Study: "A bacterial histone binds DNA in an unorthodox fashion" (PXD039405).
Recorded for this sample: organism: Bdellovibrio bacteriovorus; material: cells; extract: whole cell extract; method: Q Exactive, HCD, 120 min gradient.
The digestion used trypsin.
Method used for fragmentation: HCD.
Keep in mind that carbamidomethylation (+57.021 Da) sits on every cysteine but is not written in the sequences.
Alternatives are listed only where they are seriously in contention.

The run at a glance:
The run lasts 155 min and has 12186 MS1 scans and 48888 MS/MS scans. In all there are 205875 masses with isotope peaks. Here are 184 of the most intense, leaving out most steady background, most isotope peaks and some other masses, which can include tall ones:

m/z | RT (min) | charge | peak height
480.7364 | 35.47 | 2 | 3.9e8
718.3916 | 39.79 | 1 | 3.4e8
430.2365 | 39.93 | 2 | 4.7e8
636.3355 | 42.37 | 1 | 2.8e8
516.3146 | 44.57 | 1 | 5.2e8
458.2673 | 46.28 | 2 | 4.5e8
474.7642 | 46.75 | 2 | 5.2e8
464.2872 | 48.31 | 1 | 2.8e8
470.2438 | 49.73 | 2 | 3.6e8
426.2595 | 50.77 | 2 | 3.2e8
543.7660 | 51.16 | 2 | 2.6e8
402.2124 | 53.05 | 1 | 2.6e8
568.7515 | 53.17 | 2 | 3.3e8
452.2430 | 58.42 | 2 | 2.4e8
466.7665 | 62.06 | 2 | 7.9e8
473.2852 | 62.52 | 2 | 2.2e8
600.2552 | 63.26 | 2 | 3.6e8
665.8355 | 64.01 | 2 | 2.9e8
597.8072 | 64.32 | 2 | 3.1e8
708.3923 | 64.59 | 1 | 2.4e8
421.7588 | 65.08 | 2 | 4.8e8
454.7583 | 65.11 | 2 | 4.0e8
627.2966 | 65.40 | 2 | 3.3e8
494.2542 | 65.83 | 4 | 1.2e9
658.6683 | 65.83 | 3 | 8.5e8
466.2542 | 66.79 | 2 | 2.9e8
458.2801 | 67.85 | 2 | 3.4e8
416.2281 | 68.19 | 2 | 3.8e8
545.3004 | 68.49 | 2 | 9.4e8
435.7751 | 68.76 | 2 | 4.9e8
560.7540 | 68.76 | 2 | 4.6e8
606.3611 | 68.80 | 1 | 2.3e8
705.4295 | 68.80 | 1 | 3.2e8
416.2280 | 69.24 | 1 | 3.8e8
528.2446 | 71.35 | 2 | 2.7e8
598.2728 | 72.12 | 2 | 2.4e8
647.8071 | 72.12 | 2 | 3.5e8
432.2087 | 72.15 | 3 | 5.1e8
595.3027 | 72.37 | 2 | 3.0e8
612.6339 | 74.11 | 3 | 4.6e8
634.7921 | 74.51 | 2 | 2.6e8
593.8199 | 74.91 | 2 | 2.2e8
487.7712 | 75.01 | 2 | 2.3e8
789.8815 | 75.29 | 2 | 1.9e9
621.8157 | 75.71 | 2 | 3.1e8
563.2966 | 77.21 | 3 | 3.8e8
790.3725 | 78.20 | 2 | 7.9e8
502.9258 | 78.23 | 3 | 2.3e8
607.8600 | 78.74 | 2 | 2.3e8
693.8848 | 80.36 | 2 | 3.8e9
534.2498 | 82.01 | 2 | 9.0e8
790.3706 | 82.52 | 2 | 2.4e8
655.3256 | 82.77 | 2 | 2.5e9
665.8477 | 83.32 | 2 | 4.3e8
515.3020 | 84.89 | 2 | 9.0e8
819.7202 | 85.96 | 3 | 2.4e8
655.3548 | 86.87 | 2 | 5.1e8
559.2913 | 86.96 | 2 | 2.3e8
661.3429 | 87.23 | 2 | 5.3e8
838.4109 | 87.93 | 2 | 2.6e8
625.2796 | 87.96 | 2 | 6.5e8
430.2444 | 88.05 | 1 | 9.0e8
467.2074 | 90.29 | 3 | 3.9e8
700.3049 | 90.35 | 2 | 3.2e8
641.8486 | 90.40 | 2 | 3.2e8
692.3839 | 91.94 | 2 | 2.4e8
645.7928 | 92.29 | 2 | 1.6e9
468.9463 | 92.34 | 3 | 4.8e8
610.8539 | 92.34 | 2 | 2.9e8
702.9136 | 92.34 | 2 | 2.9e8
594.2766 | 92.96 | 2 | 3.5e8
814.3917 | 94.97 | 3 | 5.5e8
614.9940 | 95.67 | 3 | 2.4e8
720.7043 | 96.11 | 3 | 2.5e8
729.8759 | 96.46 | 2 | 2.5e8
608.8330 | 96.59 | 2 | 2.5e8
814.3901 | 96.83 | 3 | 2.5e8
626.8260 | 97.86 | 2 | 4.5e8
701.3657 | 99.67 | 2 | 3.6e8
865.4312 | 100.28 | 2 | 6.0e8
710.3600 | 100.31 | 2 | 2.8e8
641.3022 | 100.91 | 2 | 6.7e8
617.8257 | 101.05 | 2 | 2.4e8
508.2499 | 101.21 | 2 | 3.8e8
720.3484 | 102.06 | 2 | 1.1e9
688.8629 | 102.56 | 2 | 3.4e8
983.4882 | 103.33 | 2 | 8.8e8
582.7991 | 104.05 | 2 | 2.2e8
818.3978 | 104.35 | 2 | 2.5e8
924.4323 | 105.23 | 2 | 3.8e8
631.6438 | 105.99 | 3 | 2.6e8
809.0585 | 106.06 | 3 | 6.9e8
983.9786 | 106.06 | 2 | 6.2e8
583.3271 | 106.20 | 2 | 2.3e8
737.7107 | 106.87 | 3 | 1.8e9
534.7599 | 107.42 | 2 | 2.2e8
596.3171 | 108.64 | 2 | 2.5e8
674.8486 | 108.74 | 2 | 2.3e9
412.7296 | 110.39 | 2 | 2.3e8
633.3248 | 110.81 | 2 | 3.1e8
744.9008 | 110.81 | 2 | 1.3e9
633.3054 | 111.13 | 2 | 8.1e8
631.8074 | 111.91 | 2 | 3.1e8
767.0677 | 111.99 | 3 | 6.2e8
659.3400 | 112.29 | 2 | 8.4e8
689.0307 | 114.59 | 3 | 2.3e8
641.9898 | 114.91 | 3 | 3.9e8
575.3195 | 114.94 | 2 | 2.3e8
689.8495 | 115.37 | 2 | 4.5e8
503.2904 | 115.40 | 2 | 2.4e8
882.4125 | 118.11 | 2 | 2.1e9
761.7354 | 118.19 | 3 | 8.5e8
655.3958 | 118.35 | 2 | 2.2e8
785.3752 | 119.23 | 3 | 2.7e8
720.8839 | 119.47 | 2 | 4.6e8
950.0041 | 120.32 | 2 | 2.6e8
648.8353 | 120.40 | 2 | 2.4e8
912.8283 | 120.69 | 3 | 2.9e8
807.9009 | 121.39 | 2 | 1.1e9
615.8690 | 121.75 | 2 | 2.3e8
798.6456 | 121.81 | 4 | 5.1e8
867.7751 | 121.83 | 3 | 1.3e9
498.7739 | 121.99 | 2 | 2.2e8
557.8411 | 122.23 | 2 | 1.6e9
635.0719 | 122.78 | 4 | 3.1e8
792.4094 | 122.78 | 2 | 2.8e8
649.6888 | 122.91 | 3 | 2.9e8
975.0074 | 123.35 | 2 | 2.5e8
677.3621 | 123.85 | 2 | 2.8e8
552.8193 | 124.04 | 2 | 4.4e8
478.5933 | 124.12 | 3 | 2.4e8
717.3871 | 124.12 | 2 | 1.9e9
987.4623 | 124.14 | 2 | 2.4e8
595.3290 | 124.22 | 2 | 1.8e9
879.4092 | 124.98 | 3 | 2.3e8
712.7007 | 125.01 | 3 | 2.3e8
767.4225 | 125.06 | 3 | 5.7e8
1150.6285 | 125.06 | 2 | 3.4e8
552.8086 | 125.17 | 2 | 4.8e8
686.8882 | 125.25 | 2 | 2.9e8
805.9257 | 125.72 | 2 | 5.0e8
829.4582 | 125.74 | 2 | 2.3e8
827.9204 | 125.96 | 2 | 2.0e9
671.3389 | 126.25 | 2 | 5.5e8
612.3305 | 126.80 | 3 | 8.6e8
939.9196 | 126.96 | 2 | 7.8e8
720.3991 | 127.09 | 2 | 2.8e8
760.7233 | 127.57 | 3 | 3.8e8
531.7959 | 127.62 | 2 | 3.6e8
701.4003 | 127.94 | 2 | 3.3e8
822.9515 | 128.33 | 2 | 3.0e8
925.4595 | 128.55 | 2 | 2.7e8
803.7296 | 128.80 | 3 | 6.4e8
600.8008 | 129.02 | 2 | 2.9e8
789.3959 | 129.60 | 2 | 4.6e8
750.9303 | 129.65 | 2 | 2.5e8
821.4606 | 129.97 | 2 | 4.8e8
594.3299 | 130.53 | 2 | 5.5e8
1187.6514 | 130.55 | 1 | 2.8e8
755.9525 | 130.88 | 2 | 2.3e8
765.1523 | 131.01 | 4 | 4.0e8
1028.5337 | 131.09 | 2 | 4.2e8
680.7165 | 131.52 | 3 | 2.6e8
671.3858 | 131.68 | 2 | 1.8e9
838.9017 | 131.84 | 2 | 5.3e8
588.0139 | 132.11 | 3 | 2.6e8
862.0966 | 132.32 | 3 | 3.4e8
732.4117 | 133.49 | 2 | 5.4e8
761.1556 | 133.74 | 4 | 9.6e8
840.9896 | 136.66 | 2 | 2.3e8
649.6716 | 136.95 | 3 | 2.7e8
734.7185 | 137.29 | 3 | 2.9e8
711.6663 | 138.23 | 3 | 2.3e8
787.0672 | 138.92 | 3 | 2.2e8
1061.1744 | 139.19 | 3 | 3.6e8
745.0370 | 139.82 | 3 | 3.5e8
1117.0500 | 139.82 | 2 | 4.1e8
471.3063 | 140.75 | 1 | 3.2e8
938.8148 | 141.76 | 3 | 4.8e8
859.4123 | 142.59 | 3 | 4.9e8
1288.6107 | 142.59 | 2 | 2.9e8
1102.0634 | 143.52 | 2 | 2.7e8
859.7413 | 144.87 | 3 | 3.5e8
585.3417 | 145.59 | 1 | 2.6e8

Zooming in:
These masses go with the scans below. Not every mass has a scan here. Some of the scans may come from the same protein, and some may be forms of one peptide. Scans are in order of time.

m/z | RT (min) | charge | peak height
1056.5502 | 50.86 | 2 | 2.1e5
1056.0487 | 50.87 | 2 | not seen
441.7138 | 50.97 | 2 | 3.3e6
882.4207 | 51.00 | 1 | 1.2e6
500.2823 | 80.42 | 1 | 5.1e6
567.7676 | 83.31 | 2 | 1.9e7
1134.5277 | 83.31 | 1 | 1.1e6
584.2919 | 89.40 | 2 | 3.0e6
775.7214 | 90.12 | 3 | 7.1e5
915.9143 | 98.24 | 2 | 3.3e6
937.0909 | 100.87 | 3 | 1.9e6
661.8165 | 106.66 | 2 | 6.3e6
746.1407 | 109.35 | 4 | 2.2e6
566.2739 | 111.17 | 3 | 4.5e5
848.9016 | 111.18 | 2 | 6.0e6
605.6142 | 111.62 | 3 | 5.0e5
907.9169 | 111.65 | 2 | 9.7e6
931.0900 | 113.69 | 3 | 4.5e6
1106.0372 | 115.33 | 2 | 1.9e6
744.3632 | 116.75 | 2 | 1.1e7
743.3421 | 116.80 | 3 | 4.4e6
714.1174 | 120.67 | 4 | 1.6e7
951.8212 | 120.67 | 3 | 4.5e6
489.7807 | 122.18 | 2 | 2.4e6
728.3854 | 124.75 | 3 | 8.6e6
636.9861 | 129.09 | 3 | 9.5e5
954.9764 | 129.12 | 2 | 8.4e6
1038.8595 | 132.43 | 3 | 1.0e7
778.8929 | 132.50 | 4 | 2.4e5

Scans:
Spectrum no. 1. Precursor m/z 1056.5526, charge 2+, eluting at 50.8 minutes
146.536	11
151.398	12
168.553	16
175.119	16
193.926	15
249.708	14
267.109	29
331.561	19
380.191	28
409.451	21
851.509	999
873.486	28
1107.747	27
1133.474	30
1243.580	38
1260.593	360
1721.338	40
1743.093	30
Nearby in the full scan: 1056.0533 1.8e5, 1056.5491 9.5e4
Ions assigned: none
Top candidate: unassigned

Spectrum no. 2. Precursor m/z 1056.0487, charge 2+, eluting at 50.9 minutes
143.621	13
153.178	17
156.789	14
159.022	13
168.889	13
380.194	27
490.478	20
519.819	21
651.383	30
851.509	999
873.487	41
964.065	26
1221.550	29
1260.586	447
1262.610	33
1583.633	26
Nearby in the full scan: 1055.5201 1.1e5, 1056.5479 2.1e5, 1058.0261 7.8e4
Ions assigned: none
Top candidate: unidentified

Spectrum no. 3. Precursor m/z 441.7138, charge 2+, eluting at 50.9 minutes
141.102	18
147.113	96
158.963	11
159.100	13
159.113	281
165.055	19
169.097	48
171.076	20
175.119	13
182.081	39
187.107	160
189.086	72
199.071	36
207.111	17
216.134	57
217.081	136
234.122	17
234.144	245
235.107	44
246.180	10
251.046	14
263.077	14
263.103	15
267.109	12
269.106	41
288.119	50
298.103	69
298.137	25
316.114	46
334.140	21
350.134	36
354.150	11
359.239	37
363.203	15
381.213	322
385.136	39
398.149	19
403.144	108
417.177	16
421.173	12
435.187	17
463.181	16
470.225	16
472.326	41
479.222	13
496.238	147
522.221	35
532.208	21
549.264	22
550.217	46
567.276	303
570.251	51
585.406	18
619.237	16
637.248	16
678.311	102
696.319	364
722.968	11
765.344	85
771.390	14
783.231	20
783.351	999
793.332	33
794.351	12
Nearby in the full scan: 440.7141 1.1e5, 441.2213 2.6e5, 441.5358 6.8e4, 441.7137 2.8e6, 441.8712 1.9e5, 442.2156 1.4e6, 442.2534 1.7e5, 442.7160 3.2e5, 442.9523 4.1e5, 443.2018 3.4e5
Ions assigned: y7 at 783.351, y6 at 696.319, y3 at 381.213, y5 at 567.276, a2 at 159.113, y2 at 234.144, b2 at 187.107, y4 at 496.238, internal SE at 217.081, internal SEAD at 403.144, y6-H2O at 678.311, y1 at 147.113, y7-H2O at 765.344, internal SE-CO at 189.086, internal EAD-H2O at 298.103, y2-H2O at 216.134, internal SEA at 288.119, b2-H2O at 169.097, internal EAD at 316.114, internal FS at 235.107, internal DFS at 350.134, internal SE-H2O at 199.071, b3-H2O at 298.137, y5-H2O at 549.264, internal ADF at 334.140, internal FS-CO at 207.111, internal EADF at 463.181, y3-H2O at 363.203, internal DF at 263.103, internal ADFS at 421.173
Top candidate: VSEADFSK
Conf.: 0.99
Source protein: HAS ABC exporter outer membrane component (has, Q6MKZ8)

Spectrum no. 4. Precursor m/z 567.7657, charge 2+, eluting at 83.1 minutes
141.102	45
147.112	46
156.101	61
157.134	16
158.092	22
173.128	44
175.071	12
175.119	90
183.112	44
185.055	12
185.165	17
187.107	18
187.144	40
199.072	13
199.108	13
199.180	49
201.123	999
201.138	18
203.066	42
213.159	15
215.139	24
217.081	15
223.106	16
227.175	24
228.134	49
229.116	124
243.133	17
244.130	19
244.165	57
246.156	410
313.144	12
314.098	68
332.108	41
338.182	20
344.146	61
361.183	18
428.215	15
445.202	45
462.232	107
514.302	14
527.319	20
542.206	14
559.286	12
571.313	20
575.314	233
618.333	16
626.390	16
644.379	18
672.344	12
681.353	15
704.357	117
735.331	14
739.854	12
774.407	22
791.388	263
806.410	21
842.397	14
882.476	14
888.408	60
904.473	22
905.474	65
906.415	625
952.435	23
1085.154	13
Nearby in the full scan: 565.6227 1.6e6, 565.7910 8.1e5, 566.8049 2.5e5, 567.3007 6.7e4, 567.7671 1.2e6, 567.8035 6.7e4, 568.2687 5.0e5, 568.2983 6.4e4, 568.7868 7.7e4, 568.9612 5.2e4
Ions assigned: a2 at 201.123, y8 at 906.415, y2 at 246.156, y7 at 791.388, y5 at 575.314, b2 at 229.116, y6 at 704.357, y4 at 462.232, y1 at 175.119, internal DSE-H2O at 314.098, b3 at 344.146, y8-H2O at 888.408, y4-NH3 at 445.202, internal DS at 203.066, internal DSE at 332.108, internal IT-CO at 187.144, internal IT at 215.139, y1-NH3 at 158.092, y3 at 361.183, internal EI at 243.133, internal SE at 217.081, b5-H2O at 542.206, internal SE-H2O at 199.072, internal DS-CO at 175.071, internal DS-H2O at 185.055
Top candidate: DIDSEITDAR
Conf.: 0.99
Source protein: Uncharacterized protein (Bd3000, Q6MIZ4)

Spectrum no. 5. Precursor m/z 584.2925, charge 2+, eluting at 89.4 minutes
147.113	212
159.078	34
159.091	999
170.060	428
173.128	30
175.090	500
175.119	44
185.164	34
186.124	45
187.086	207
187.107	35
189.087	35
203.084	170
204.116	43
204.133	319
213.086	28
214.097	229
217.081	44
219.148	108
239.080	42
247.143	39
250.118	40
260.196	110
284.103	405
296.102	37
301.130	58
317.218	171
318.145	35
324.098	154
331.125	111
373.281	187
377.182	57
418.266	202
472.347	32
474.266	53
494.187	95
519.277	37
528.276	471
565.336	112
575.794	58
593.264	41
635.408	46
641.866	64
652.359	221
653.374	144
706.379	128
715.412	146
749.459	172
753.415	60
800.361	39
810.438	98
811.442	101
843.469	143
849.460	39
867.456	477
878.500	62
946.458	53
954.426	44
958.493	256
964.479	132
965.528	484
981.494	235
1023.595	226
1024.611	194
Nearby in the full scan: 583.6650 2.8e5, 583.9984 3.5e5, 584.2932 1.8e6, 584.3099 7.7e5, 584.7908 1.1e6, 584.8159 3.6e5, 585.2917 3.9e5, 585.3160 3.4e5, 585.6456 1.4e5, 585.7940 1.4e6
Ions assigned: immonium W at 159.091, y9 at 867.456, b2-NH3 at 284.103, y2 at 204.133, y10 at 981.494, y6 at 652.359, y1 at 147.113, y4 at 418.266, y3 at 317.218, y10-NH3 at 964.479, y5 at 565.336, y8 isotope at 811.442, y8 at 810.438, y7 at 753.415, b2 at 301.130, y2-H2O at 186.124, y2-NH3 at 187.107
Top candidate: WNGGTSFTLGK
Conf.: 0.99
Source protein: Uncharacterized protein (Bd3000, Q6MIZ4)
Another precursor seems to contribute: AMSENYVLLK (2+), giving b2 at 203.084, y2 at 260.196, y3 at 373.281, y4 at 472.347, y5 at 635.408, y6 at 749.459, y7 at 878.500, y8 at 965.528

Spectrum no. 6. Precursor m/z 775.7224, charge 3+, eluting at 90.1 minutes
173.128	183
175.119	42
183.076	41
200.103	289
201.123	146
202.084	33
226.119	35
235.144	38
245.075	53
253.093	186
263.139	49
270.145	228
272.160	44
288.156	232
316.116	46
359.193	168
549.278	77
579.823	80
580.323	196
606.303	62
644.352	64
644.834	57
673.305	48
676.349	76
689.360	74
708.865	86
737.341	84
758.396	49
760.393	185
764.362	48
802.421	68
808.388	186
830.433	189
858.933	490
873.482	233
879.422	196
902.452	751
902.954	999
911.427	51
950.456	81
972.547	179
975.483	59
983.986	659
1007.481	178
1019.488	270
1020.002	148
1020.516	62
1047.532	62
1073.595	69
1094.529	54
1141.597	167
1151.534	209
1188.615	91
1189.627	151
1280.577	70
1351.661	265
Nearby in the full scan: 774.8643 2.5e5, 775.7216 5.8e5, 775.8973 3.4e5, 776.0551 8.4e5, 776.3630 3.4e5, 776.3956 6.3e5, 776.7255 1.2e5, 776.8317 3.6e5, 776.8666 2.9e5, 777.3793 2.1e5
Ions assigned: y17^2 isotope at 902.954, y17^2 at 902.452, y18^2 at 983.986, y16^2 at 858.933, b3 at 288.156, b3-H2O at 270.145, y15^2 at 830.433, b4 at 359.193, y12^2 at 708.865, y10^2 at 579.823, y4 at 549.278, y11^2 at 644.352, y18-NH3^2 at 975.483, y13^2 at 758.396, y1 at 175.119, internal SGG at 202.084
Top candidate: SSLAYSGGSVEEPLSGVRPNYR
Conf.: 0.99
Source protein: Uncharacterized protein (Bd3000, Q6MIZ4)
Another precursor seems to contribute: TVAEGSGAAAMAAAMSR (2+), giving b2 at 201.123, b3 at 272.160, y6 at 606.303, y7 at 737.341, y9 at 879.422, y10 at 950.456, y11 at 1007.481, y13 at 1151.534, y14 at 1280.577

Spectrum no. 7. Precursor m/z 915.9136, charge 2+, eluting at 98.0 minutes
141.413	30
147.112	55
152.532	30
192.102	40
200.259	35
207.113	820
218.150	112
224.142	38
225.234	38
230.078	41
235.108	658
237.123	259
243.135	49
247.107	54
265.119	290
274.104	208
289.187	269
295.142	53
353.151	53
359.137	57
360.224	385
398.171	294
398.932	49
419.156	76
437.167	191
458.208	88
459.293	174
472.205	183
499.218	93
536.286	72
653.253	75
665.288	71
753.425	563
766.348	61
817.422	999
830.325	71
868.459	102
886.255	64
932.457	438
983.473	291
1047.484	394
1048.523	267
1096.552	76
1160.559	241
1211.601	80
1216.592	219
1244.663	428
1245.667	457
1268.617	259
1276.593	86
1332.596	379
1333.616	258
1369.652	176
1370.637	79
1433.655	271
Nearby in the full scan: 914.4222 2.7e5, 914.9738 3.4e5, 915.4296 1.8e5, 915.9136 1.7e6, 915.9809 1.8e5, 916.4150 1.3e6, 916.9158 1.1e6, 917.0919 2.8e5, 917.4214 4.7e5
Ions assigned: y8 at 817.422, a2 at 207.113, b2 at 235.108, y8-CH4SO at 753.425, y9 at 932.457, y10 at 1047.484, y4 at 360.224, y13 at 1332.596, b3 at 398.171, y10-CH4SO at 983.473, internal YT at 265.119, y14 at 1433.655, y3 at 289.187, internal YT-CO at 237.123, y13-CH4SO at 1268.617, y11 at 1160.559, internal TGD at 274.104, internal YTGD at 437.167, y14-CH4SO at 1369.652, y5 at 459.293, y2 at 218.150, b4 at 499.218, internal PNM[Oxidation]V at 458.208, b6-H2O at 653.253, b7-H2O at 766.348, internal PNM[Oxidation] at 359.137, y1 at 147.112, internal YT-H2O at 247.107
Top candidate: SFYTGDLDDPNM[Oxidation]VAAAK
Conf.: 0.99
Source protein: Uncharacterized protein (Bd3000, Q6MIZ4)

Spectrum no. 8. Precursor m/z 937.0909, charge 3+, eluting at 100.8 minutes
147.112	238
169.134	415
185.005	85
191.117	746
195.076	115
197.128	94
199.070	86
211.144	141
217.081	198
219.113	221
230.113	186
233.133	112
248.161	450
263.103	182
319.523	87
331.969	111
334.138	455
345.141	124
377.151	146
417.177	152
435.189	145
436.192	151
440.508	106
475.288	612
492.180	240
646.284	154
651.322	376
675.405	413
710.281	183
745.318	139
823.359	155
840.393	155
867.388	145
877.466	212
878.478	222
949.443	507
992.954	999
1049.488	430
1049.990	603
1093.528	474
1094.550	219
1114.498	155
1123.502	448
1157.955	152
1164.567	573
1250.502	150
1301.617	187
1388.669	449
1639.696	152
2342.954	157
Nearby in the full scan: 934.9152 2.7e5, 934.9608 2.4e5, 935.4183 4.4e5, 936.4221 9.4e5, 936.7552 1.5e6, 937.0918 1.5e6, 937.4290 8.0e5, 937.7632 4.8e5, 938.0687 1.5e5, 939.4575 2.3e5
Ions assigned: y18^2 at 992.954, a2 at 191.117, y4 at 475.288, y19^2 isotope at 1049.990, y11 at 1164.567, y17^2 at 949.443, y10 at 1093.528, b3 at 334.138, y2 at 248.161, y13 at 1388.669, y19^2 at 1049.488, y6 at 675.405, y12^2 at 651.322, y1 at 147.112, b2 at 219.113, y8 at 877.466, internal DT at 217.081, y12 at 1301.617, internal TQ at 230.113, b6 at 710.281, internal FD at 263.103, b7 at 823.359, y20-NH3^2 at 1114.498, y15^2 at 840.393, b6-CH4SO at 646.284, b4-H2O at 417.177, internal TQM[Oxidation] at 377.151, b4 at 435.189, internal DTQ at 345.141, internal DT-H2O at 199.070
Top candidate: AFDTQM[Oxidation]ISSMQYSHATDSDSINLTK selected as M+2
Conf.: 0.99
Source protein: Uncharacterized protein (Bd3000, Q6MIZ4)

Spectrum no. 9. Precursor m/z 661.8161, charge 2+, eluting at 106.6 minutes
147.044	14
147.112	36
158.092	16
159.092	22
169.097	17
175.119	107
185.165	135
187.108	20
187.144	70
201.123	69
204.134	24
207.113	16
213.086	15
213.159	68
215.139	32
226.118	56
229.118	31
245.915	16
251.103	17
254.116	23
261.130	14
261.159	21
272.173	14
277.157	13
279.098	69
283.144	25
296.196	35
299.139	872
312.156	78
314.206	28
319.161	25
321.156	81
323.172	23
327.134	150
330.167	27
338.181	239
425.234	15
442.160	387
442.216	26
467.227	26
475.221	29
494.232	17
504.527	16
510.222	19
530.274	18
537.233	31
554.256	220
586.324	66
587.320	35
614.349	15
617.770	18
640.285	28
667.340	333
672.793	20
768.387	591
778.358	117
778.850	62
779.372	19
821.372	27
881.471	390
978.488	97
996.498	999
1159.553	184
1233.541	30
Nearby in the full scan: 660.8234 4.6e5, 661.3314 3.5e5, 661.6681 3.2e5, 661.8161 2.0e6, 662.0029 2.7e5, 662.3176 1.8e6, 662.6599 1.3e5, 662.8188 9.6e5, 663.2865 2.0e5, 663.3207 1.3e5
Ions assigned: y8 at 996.498, a2 at 299.139, y6 at 768.387, y7 at 881.471, b3 at 442.160, y5 at 667.340, y2 at 338.181, y4 at 554.256, y9 at 1159.553, b2 at 327.134, y1 at 175.119, y8-H2O at 978.488, y2-NH3 at 321.156, internal DLT-H2O at 312.156, internal LT-CO at 187.144, internal YD at 279.098, internal LS at 201.123, internal LT at 215.139, internal DL at 229.118, b4-H2O at 537.233, internal DLT at 330.167, y3 at 467.227, internal YD-CO at 251.103, y1-NH3 at 158.092
Top candidate: YYDLTLSEYR
Conf.: 0.99
Source protein: HAS ABC exporter outer membrane component (has, Q6MKZ8)

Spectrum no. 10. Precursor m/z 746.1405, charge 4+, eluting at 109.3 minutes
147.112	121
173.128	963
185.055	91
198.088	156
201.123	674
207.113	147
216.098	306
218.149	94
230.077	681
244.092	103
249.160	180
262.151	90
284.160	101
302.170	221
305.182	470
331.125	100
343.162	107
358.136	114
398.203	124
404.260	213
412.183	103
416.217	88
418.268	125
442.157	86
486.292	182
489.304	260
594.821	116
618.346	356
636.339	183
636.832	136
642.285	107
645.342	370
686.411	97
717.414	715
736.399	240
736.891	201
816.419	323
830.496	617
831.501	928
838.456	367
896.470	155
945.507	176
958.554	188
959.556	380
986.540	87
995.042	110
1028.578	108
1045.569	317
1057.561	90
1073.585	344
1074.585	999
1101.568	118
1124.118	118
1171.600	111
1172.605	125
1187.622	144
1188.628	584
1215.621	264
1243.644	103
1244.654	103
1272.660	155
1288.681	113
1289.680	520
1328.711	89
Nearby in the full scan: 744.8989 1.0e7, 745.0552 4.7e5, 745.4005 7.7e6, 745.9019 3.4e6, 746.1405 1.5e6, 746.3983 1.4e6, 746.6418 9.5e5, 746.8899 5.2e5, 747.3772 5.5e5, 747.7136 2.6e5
Ions assigned: b2 at 230.077, y15^2 at 838.456, y7 at 816.419, y19^2 at 1045.569, y3 at 404.260, y17^2 at 945.507, y1 at 147.112, y18^2 at 995.042, b3 at 343.162, b4-H2O at 412.183, y12 at 1328.711
Top candidate: DNISFGTGVTVVDPLHGDIVKPAEDTRK selected as M+1
Conf.: 0.90
Source protein: Uncharacterized protein (Bd3000, Q6MIZ4)

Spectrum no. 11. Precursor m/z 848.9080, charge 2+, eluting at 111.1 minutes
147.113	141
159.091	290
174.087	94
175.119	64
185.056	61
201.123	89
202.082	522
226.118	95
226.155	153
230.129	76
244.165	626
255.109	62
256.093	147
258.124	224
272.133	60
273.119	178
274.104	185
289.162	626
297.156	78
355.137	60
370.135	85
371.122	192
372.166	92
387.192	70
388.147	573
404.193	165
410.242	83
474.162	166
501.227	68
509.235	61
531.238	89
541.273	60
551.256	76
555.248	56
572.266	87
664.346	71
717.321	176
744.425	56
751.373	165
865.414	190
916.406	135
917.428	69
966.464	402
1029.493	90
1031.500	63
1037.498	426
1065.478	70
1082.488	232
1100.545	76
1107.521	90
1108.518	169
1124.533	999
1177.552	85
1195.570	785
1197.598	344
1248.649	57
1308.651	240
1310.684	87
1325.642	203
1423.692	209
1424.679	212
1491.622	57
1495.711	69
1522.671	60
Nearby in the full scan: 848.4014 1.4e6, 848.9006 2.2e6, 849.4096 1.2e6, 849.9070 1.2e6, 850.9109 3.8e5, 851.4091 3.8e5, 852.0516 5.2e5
Ions assigned: y10 at 1124.533, y11 at 1195.570, y2 at 289.162, b4 at 388.147, b2 at 202.082, y9 at 1037.498, y8 at 966.464, y12 at 1308.651, y13 at 1423.692, b4-NH3 at 371.122, y7 at 865.414, internal SAD at 274.104, b3 at 273.119, y3 at 404.193, y6 at 751.373, b3-NH3 at 256.093, a2 at 174.087, internal SL at 201.123, b6 at 572.266, y11-H2O at 1177.552, b4-H2O at 370.135, y4 at 551.256, y5 at 664.346, b5 at 501.227, y1 at 175.119, b3-H2O at 255.109, b2-NH3 at 185.056, y2-NH3 at 272.133
Top candidate: NSADLASATNSLFDNR selected as M+1
Conf.: 0.90
Source protein: HAS ABC exporter outer membrane component (has, Q6MKZ8)

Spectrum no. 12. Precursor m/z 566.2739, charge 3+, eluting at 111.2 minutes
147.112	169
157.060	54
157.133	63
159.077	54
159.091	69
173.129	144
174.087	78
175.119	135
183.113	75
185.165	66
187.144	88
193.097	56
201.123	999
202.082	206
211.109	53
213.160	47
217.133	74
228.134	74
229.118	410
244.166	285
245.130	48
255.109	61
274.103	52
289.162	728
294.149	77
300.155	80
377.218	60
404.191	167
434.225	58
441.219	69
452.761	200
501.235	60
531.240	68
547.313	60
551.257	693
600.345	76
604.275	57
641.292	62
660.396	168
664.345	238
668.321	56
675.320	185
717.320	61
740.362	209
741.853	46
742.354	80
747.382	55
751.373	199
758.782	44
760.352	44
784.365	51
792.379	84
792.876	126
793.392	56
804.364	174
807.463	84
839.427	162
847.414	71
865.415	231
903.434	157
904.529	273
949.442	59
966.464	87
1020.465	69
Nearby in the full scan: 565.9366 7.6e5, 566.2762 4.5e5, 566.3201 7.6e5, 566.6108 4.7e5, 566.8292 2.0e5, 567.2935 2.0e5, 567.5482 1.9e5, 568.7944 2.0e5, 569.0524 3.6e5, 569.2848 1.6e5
Ions assigned: y2 at 289.162, y4 at 551.257, y5 at 664.345, y7 at 865.415, b2 at 202.082, y6 at 751.373, y3 at 404.191, y1 at 175.119, y8 at 966.464, internal ADL at 300.155, a2 at 174.087, y7-H2O at 847.414, b7-H2O at 641.292, b3-H2O at 255.109, b5 at 501.235, y8-NH3 at 949.442, internal SAD at 274.103
Top candidate: NSADLASATNSLFDNR selected as M+1
Conf.: 0.90
Source protein: HAS ABC exporter outer membrane component (has, Q6MKZ8)

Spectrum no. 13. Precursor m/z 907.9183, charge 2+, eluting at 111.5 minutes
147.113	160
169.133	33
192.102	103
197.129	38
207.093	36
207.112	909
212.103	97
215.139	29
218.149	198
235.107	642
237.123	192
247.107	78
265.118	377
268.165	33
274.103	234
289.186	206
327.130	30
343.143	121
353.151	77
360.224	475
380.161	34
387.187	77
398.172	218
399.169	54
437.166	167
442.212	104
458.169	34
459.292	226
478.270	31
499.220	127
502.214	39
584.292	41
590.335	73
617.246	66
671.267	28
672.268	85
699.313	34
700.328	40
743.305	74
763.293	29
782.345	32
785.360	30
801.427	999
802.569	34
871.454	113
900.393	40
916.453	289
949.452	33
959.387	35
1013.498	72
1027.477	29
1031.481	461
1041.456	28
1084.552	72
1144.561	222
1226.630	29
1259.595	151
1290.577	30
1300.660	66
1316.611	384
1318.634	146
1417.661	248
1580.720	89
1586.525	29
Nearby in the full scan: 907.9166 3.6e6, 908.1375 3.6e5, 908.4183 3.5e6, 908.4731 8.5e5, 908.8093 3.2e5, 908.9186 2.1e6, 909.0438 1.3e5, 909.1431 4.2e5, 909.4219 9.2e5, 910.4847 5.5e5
Against scan 7, the neutral mass is about 15.99 Da lighter. Recurring here: scan 7's b2, b3, b4, y1, y2, y3, y4 and y5. Shifted by that mass: scan 7's y8 to 801.427, y9 to 916.453, y10 to 1031.481, y11 to 1144.561, y13 to 1316.611.
Ions assigned: y8 at 801.427, a2 at 207.112, b2 at 235.107, y4 at 360.224, y10 at 1031.481, y13 at 1316.611, internal YT at 265.118, y9 at 916.453, y14 at 1417.661, internal TGD at 274.103, y5 at 459.292, y11 at 1144.561, b3 at 398.172, y3 at 289.186, y2 at 218.149, internal YT-CO at 237.123, internal YTGD at 437.166, y1 at 147.113, y12 at 1259.595, b4 at 499.220, internal PNM at 343.143, internal PNMV at 442.212, internal PN at 212.103, y15 at 1580.720, internal YT-H2O at 247.107, internal TGDL at 387.187, y6 at 590.335, y14-H2O^2 at 700.328, internal DPNM at 458.169, b3-H2O at 380.161, y15-NH3^2 at 782.345, internal DPN at 327.130, b6 at 671.267
Top candidate: SFYTGDLDDPNMVAAAK
Conf.: 0.99
Source protein: Uncharacterized protein (Bd3000, Q6MIZ4)

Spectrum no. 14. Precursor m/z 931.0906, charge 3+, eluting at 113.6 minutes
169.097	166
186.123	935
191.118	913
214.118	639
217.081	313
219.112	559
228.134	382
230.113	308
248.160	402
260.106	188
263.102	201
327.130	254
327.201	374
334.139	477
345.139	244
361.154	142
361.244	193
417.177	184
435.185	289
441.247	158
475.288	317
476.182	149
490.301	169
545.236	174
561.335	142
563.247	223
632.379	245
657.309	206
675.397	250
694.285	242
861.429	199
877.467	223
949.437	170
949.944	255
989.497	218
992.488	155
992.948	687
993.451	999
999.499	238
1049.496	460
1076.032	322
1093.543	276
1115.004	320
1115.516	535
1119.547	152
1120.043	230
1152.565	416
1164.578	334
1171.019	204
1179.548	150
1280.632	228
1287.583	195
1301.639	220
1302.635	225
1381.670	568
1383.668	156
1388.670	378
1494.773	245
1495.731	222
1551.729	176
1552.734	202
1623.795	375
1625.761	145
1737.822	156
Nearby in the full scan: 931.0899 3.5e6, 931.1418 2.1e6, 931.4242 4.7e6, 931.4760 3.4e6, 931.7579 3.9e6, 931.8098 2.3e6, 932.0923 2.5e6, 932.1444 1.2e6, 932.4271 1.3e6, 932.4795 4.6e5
Ions assigned: y18^2 isotope at 993.451, a2 at 191.118, y18^2 at 992.948, b2 at 219.112, y20^2 isotope at 1115.516, b3 at 334.139, y19^2 at 1049.496, y2 at 248.160, y13 at 1388.670, y11 at 1164.578, y20^2 at 1115.004, y4 at 475.288, b4 at 435.185, y10 at 1093.543, y17^2 isotope at 949.944, internal DTQ-H2O at 327.130, y6 at 675.397, internal DTQ at 345.139, b6 at 694.285, y12 isotope at 1302.635, y8 at 877.467, b5 at 563.247, y12 at 1301.639, y14 isotope at 1552.734, y3 at 361.244, b4-H2O at 417.177, y14 at 1551.729, b5-H2O at 545.236, y17^2 at 949.437, y9 at 992.488, internal DTQM at 476.182, internal TQM at 361.154
Top candidate: AFDTQMISSMQYSHATDSDSINLTK
Conf.: 0.99
Source protein: Uncharacterized protein (Bd3000, Q6MIZ4)

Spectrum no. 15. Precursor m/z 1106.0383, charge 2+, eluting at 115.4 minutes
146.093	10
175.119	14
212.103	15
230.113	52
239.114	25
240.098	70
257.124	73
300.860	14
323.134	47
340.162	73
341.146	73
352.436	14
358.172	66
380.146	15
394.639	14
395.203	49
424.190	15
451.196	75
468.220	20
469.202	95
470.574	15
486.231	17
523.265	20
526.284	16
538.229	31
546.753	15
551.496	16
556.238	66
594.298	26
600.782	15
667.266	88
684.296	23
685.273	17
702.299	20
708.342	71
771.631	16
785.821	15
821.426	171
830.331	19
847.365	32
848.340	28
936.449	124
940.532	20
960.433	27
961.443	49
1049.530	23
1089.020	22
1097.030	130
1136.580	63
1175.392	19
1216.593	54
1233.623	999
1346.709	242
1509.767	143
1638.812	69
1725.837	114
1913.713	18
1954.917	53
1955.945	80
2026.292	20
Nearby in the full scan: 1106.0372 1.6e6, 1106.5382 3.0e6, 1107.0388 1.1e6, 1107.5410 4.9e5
Ions assigned: y11 at 1233.623, y12 at 1346.709, y7 at 821.426, y13 at 1509.767, p-H2O^2 at 1097.030, y8 at 936.449, y15 at 1725.837, b4-NH3 at 469.202, b2 at 257.124, b3-NH3 at 341.146, b3-H2O at 340.162, y6 at 708.342, b2-NH3 at 240.098, y14 at 1638.812, b5-NH3 at 556.238, b3 at 358.172, y10 at 1136.580, y11-NH3 at 1216.593, internal QT at 230.113, y3 at 395.203, b7-H2O at 847.365, b7-NH3 at 848.340, b8-H2O at 960.433, y5 at 594.298, b2-H2O at 239.114, y9 at 1049.530, b6-H2O at 684.296, b6 at 702.299, b4-H2O at 468.220, y4 at 523.265, b6-NH3 at 685.273, b4 at 486.231, internal PSIDI at 526.284, internal SEY at 380.146, internal QT-H2O at 212.103, y1 at 175.119
Top candidate: QQTQSEYLPSIDINAQYGR
Conf.: 0.99
Source protein: HAS ABC exporter outer membrane component (has, Q6MKZ8)

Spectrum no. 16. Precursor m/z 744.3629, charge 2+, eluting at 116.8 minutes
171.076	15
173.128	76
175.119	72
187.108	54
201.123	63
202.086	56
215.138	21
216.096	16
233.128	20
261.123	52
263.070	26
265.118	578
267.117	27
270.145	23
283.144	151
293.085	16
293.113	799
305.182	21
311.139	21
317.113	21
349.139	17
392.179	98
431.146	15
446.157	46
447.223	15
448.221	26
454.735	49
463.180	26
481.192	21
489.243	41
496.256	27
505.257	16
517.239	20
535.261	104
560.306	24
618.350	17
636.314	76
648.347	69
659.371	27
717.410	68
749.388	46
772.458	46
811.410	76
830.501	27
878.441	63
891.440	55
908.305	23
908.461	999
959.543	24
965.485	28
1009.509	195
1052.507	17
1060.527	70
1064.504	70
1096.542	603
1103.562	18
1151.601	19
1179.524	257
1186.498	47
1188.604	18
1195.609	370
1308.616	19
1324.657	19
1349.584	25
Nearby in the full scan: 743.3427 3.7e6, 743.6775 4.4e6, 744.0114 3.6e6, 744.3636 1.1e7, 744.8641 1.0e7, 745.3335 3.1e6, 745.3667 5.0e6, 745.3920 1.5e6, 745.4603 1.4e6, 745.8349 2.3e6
Ions assigned: y7 at 908.461, b2 at 293.113, y9 at 1096.542, a2 at 265.118, y10 at 1195.609, y8 at 1009.509, y4 at 535.261, b3 at 392.179, internal LS-CO at 173.128, y6 at 811.410, y1 at 175.119, y5 at 648.347, internal LS at 201.123, y7-NH3 at 891.440, internal VS at 187.108, internal PY at 261.123, y7^2 at 454.735, y8-H2O^2 at 496.256, internal PY-CO at 233.128, y11 at 1324.657, y8^2 at 505.257
Top candidate: YEVSTPYLSWSR
Conf.: 0.99
Source protein: Uncharacterized protein (Bd3000, Q6MIZ4)

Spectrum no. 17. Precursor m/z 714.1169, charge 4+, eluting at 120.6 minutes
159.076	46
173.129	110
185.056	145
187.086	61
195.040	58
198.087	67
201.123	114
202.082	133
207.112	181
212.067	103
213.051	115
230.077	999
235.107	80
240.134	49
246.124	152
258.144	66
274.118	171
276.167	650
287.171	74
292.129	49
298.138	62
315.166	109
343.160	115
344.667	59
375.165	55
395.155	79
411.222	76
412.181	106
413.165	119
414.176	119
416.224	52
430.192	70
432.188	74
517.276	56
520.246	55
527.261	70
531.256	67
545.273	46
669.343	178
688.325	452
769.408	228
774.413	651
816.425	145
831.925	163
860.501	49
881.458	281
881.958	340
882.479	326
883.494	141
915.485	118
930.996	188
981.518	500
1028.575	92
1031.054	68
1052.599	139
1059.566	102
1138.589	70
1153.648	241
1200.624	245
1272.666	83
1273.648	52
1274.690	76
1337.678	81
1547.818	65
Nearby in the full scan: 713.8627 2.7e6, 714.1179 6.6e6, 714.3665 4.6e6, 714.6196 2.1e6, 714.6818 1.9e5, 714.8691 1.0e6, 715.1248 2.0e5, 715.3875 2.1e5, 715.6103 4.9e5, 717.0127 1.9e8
Ions assigned: b2 at 230.077, y14^2 at 774.413, y2 at 276.167, y18^2 at 981.518, y6 at 688.325, y16^2 isotope at 881.958, y16^2 at 881.458, y11 at 1200.624, y17^2 at 930.996, internal SF-CO at 207.112, y12^2 at 669.343, internal SFG-H2O at 274.118, y15^2 at 831.925, y7 at 816.425, a2 at 202.082, b4-NH3 at 413.165, y8 at 915.485, b2-NH3 at 213.051, b3 at 343.160, internal IS at 201.123, internal IS-CO at 173.129, a3 at 315.166, b4-H2O at 412.181, b2-H2O at 212.067, y20^2 at 1059.566, y9 at 1028.575, y12 at 1337.678, internal SF at 235.107, internal VVDP at 411.222, y22^2 at 1138.589, b4 at 430.192, y19^2 at 1031.054, internal TGV at 258.144, y14 at 1547.818, internal PAE at 298.138, y6^2 at 344.667, internal TGV-H2O at 240.134, internal SFG at 292.129, internal GT at 159.076
Top candidate: DNISFGTGVTVVDPLHGDIVKPAEDTR selected as M+1
Conf.: 0.99
Source protein: Uncharacterized protein (Bd3000, Q6MIZ4)

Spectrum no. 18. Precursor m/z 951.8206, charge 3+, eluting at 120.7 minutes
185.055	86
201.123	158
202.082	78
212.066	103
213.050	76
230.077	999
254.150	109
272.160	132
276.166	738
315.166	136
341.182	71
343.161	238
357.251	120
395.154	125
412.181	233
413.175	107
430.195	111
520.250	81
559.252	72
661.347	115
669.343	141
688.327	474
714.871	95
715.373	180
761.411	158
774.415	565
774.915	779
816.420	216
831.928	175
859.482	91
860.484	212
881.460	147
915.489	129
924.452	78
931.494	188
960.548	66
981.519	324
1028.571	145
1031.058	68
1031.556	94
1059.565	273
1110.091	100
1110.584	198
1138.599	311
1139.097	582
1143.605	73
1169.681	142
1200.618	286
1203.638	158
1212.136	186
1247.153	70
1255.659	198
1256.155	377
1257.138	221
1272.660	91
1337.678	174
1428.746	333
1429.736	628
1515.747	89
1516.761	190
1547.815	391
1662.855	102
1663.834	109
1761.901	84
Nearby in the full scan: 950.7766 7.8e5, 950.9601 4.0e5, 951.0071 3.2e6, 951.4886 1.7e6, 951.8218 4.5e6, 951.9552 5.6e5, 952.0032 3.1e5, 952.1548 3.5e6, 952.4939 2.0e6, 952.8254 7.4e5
Ions assigned: b2 at 230.077, y14^2 isotope at 774.915, y2 at 276.166, y22^2 isotope at 1139.097, y14^2 at 774.415, y6 at 688.327, y14 at 1547.815, y24^2 isotope at 1256.155, y18^2 at 981.519, y22^2 at 1138.599, y11 at 1200.618, y20^2 at 1059.565, b3 at 343.161, b4-H2O at 412.181, y7 at 816.420, y21^2 isotope at 1110.584, y24^2 at 1255.659, b15 isotope at 1516.761, y23^2 at 1212.136, y15^2 at 831.928, y12 at 1337.678, y23-NH3^2 at 1203.638, internal IS at 201.123, y16^2 at 881.460, y9 at 1028.571, y12^2 at 669.343, a3 at 315.166, y8 at 915.489, b4 at 430.195, b2-H2O at 212.066, y15 at 1662.855, y21^2 at 1110.091, y19^2 isotope at 1031.556, b15 at 1515.747, y16 at 1761.901, internal PLHGD at 520.250, a2 at 202.082, b2-NH3 at 213.050, y10 at 1143.605, b5-H2O at 559.252, y24-NH3^2 at 1247.153, y19^2 at 1031.058
Top candidate: DNISFGTGVTVVDPLHGDIVKPAEDTR selected as M+1
Conf.: 0.99
Source protein: Uncharacterized protein (Bd3000, Q6MIZ4)

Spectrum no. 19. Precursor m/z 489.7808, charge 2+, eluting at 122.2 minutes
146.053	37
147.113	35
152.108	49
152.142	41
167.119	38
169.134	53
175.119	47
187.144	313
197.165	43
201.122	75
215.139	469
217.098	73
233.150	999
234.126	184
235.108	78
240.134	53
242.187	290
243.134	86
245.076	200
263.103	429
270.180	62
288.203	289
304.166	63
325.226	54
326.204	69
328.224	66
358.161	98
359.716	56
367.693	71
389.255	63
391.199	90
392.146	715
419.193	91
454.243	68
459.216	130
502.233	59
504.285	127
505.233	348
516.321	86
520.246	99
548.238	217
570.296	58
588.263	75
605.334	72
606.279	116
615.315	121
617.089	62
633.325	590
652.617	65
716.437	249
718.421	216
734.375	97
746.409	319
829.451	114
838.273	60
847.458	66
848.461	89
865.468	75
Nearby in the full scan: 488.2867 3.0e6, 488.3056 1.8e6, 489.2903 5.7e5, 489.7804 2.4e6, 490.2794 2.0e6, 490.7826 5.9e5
Ions assigned: y2 at 233.150, internal FDE at 392.146, b5 at 633.325, y2-H2O at 215.139, internal FDEL at 505.233, b6 at 746.409, b2 at 242.187, b4 at 504.285, b5-H2O at 615.315, b7-H2O at 829.451, internal DEL at 358.161, internal KFD at 391.199, y7 at 865.468, a5 at 605.334, b7 at 847.458, y3-H2O at 328.224, b3 at 389.255
Top candidate: LKFDELTL
Conf.: 0.70
Alternatives: LKFDELTI (0.25)
Leucine and isoleucine cannot be told apart here.
Source protein: HAS ABC exporter outer membrane component (has, Q6MKZ8)

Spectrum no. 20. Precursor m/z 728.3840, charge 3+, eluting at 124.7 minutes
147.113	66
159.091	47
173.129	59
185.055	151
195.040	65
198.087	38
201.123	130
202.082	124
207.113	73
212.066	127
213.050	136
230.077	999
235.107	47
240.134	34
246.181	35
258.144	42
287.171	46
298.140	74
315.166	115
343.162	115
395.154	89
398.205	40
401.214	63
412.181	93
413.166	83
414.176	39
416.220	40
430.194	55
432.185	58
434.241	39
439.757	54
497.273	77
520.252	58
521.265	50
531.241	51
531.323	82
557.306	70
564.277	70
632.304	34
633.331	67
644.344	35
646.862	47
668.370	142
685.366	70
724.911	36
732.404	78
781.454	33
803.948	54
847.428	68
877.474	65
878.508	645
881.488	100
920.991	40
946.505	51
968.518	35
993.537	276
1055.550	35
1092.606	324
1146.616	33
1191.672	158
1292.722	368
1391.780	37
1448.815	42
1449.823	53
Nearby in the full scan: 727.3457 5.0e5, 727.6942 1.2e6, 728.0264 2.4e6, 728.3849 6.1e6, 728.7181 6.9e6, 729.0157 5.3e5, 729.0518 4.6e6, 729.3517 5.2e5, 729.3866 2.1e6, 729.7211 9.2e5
Ions assigned: b2 at 230.077, y8 at 878.508, y12 at 1292.722, y10 at 1092.606, y9 at 993.537, y11 at 1191.672, y6 at 668.370, b2-NH3 at 213.050, internal IS at 201.123, b2-H2O at 212.066, a2 at 202.082, b3 at 343.162, a3 at 315.166, b4-H2O at 412.181, b4-NH3 at 413.166, y9^2 at 497.273, internal SF-CO at 207.113, internal PLHGDI at 633.331, y1 at 147.113, y17^2 at 877.474, internal IS-CO at 173.129, internal PLHGD at 520.252, b4 at 430.194, y8^2 at 439.757, y16^2 at 803.948, y14 isotope at 1449.823, internal SF at 235.107, y12^2 at 646.862, internal TGV at 258.144, y14 at 1448.815, y18^2 at 920.991, y13 at 1391.780, y14^2 at 724.911, y2 at 246.181, y19-H2O^2 at 968.518, internal TGV-H2O at 240.134, y7 at 781.454
Top candidate: DNISFGTGVTVVDPLHGDIVK
Conf.: 0.99
Source protein: Uncharacterized protein (Bd3000, Q6MIZ4)

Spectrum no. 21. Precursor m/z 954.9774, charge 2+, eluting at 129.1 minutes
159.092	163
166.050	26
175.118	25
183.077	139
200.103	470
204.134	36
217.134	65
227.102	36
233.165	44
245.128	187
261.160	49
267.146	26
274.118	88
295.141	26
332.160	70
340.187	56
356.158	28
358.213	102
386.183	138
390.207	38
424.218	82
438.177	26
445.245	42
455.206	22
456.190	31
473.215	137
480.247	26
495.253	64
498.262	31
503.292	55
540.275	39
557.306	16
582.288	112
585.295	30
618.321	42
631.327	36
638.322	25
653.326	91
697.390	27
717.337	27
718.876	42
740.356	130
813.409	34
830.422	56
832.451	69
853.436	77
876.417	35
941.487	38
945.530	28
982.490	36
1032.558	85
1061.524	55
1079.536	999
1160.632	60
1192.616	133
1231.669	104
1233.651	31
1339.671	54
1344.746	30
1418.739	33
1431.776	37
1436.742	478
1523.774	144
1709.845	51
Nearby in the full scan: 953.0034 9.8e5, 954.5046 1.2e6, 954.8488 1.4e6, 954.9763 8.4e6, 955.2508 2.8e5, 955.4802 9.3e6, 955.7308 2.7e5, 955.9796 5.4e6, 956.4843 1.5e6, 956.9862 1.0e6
Ions assigned: y11 at 1079.536, y14 at 1436.742, b2 at 200.103, internal PF at 245.128, immonium W at 159.092, y15 at 1523.774, b2-NH3 at 183.077, b3 at 386.183, b4 at 473.215, y12 at 1192.616, y8 at 740.356, y6 at 582.288, internal PFL at 358.213, y7 at 653.326, internal WS at 274.118, y4 at 424.218, y9 at 853.436, internal SPF at 332.160, internal PF-CO at 217.134, y5 at 495.253, b7 at 830.422, internal LPE at 340.187, y11-H2O at 1061.524, y16 at 1709.845, internal FL at 261.160, internal FL-CO at 233.165, internal SPFL at 445.245, y14^2 at 718.876, y11^2 at 540.275, y2 at 204.134, y10 at 982.490, internal PE at 227.102, y14-H2O at 1418.739, b4-NH3 at 456.190, internal PFLPEL at 697.390, b6 at 717.337, b4-H2O at 455.206
Top candidate: AQWSPFLPELSASAGYGK
Conf.: 0.99
Source protein: HAS ABC exporter outer membrane component (has, Q6MKZ8)

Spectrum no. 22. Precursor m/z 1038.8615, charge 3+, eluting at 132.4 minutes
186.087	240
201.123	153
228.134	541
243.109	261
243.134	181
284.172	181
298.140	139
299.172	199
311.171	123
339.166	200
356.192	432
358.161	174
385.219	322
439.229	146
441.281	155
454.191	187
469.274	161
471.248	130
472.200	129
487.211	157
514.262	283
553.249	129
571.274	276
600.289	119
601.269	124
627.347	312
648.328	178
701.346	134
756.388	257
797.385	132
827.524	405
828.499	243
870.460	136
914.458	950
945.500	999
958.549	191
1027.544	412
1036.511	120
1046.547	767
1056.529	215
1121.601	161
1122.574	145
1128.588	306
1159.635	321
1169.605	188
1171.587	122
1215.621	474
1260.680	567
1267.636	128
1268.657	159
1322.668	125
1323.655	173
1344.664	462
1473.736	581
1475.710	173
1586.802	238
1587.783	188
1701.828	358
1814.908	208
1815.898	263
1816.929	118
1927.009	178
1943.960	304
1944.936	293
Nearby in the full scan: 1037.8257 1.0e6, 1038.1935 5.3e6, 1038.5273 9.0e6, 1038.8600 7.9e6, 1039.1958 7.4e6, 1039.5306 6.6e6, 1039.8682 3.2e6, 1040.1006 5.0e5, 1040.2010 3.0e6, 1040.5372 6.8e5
Ions assigned: y8 at 914.458, b2 at 228.134, y11 at 1215.621, y12 at 1344.664, b4 at 356.192, y9 at 1027.544, y15 at 1701.828, y3 at 385.219, y5 at 627.347, y10 at 1128.588, y17 at 1943.960, y4 at 514.262, y16 isotope at 1815.898, internal NAG at 243.109, y6 at 756.388, internal NA at 186.087, y14 at 1586.802, b11 at 1056.529, y16 at 1814.908, b4-NH3 at 339.166, b3 at 299.172, b12 at 1169.605, y2 at 284.172, internal IE at 243.134, internal ELD at 358.161, b5 at 469.274, a5 at 441.281, internal LS at 201.123, b9 at 870.460, internal IELD at 471.248, y21^2 at 1171.587
Top candidate: INAGLTSNVDAIELDLEESTLSAEIETHK selected as M+2
Conf.: 0.99
Source protein: HAS ABC exporter outer membrane component (has, Q6MKZ8)

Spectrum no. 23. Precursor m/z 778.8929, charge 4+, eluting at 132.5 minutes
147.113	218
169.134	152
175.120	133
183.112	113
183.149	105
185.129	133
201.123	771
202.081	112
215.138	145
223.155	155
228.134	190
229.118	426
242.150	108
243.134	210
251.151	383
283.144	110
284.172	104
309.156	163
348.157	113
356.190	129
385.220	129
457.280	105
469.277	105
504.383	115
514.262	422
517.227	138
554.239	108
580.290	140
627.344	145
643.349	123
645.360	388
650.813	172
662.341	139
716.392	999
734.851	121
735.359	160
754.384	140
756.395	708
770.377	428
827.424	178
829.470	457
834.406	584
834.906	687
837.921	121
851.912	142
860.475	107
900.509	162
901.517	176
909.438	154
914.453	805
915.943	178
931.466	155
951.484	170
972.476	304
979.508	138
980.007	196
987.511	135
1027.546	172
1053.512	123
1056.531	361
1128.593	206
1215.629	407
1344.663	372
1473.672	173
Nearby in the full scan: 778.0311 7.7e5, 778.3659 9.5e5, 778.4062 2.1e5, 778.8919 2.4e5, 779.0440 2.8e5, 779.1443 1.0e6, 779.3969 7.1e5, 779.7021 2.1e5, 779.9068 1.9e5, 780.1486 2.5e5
Ions assigned: y8 at 914.453, y6 at 756.395, y4 at 514.262, y11 at 1215.629, y12 at 1344.663, b11 at 1056.531, y17^2 at 972.476, y1 at 147.113, y10 at 1128.593, b2 at 228.134, y7 at 827.424, y9 at 1027.546, y5 at 627.344, b4 at 356.190, y3 at 385.220, internal AGL at 242.150, b5 at 469.277, y2 at 284.172
Top candidate: INAGLTSNVDAIELDLEESTLSAEIETHK
Conf.: 0.99
Source protein: HAS ABC exporter outer membrane component (has, Q6MKZ8)

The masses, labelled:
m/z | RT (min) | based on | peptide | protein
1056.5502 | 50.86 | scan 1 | unknown | -
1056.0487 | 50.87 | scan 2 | unknown | -
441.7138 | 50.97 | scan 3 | VSEADFSK | has
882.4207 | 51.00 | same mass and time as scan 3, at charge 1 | VSEADFSK | has
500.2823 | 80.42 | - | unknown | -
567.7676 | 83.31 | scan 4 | DIDSEITDAR | Uncharacterized protein (Q6MIZ4)
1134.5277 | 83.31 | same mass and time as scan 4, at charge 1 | DIDSEITDAR | Uncharacterized protein (Q6MIZ4)
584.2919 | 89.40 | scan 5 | WNGGTSFTLGK | Uncharacterized protein (Q6MIZ4)
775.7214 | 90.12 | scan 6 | SSLAYSGGSVEEPLSGVRPNYR | Uncharacterized protein (Q6MIZ4)
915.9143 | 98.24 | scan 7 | SFYTGDLDDPNM[Oxidation]VAAAK | Uncharacterized protein (Q6MIZ4)
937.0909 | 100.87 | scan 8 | AFDTQM[Oxidation]ISSMQYSHATDSDSINLTK selected as M+2 | Uncharacterized protein (Q6MIZ4)
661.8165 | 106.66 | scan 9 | YYDLTLSEYR | has
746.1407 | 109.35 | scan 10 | DNISFGTGVTVVDPLHGDIVKPAEDTRK selected as M+1 | Uncharacterized protein (Q6MIZ4)
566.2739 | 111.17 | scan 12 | NSADLASATNSLFDNR selected as M+1 | has
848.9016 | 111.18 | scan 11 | NSADLASATNSLFDNR selected as M+1 | has
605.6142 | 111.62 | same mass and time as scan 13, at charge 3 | SFYTGDLDDPNMVAAAK | Uncharacterized protein (Q6MIZ4)
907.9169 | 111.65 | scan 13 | SFYTGDLDDPNMVAAAK | Uncharacterized protein (Q6MIZ4)
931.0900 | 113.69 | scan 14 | AFDTQMISSMQYSHATDSDSINLTK | Uncharacterized protein (Q6MIZ4)
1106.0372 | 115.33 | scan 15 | QQTQSEYLPSIDINAQYGR | has
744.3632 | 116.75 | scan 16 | YEVSTPYLSWSR | Uncharacterized protein (Q6MIZ4)
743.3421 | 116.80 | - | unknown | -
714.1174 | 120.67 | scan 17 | DNISFGTGVTVVDPLHGDIVKPAEDTR selected as M+1 | Uncharacterized protein (Q6MIZ4)
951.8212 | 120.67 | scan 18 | DNISFGTGVTVVDPLHGDIVKPAEDTR selected as M+1 | Uncharacterized protein (Q6MIZ4)
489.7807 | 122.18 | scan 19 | LKFDELTL (I or L uncertain) | has
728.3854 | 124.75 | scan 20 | DNISFGTGVTVVDPLHGDIVK | Uncharacterized protein (Q6MIZ4)
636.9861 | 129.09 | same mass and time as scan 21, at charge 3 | AQWSPFLPELSASAGYGK | has
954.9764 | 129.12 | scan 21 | AQWSPFLPELSASAGYGK | has
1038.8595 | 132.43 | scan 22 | INAGLTSNVDAIELDLEESTLSAEIETHK selected as M+2 | has
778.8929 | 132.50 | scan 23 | INAGLTSNVDAIELDLEESTLSAEIETHK | has

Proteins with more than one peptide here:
- Scans 3, 9, 11, 12, 15, 19, 21, 22 and 23: 7 peptides of HAS ABC exporter outer membrane component (has, Q6MKZ8). These scans cover residues 51-68, 159-187, 218-225, 249-267, 353-362, 367-382 and 397-404 of its 404 residues.
- Scans 4, 5, 6, 7, 8, 10, 13, 14, 16, 17, 18 and 20: 9 peptides of Uncharacterized protein (Bd3000, Q6MIZ4). These scans cover residues 52-61, 76-97, 122-149, 158-169, 173-197 and 217-244 of its 337 residues.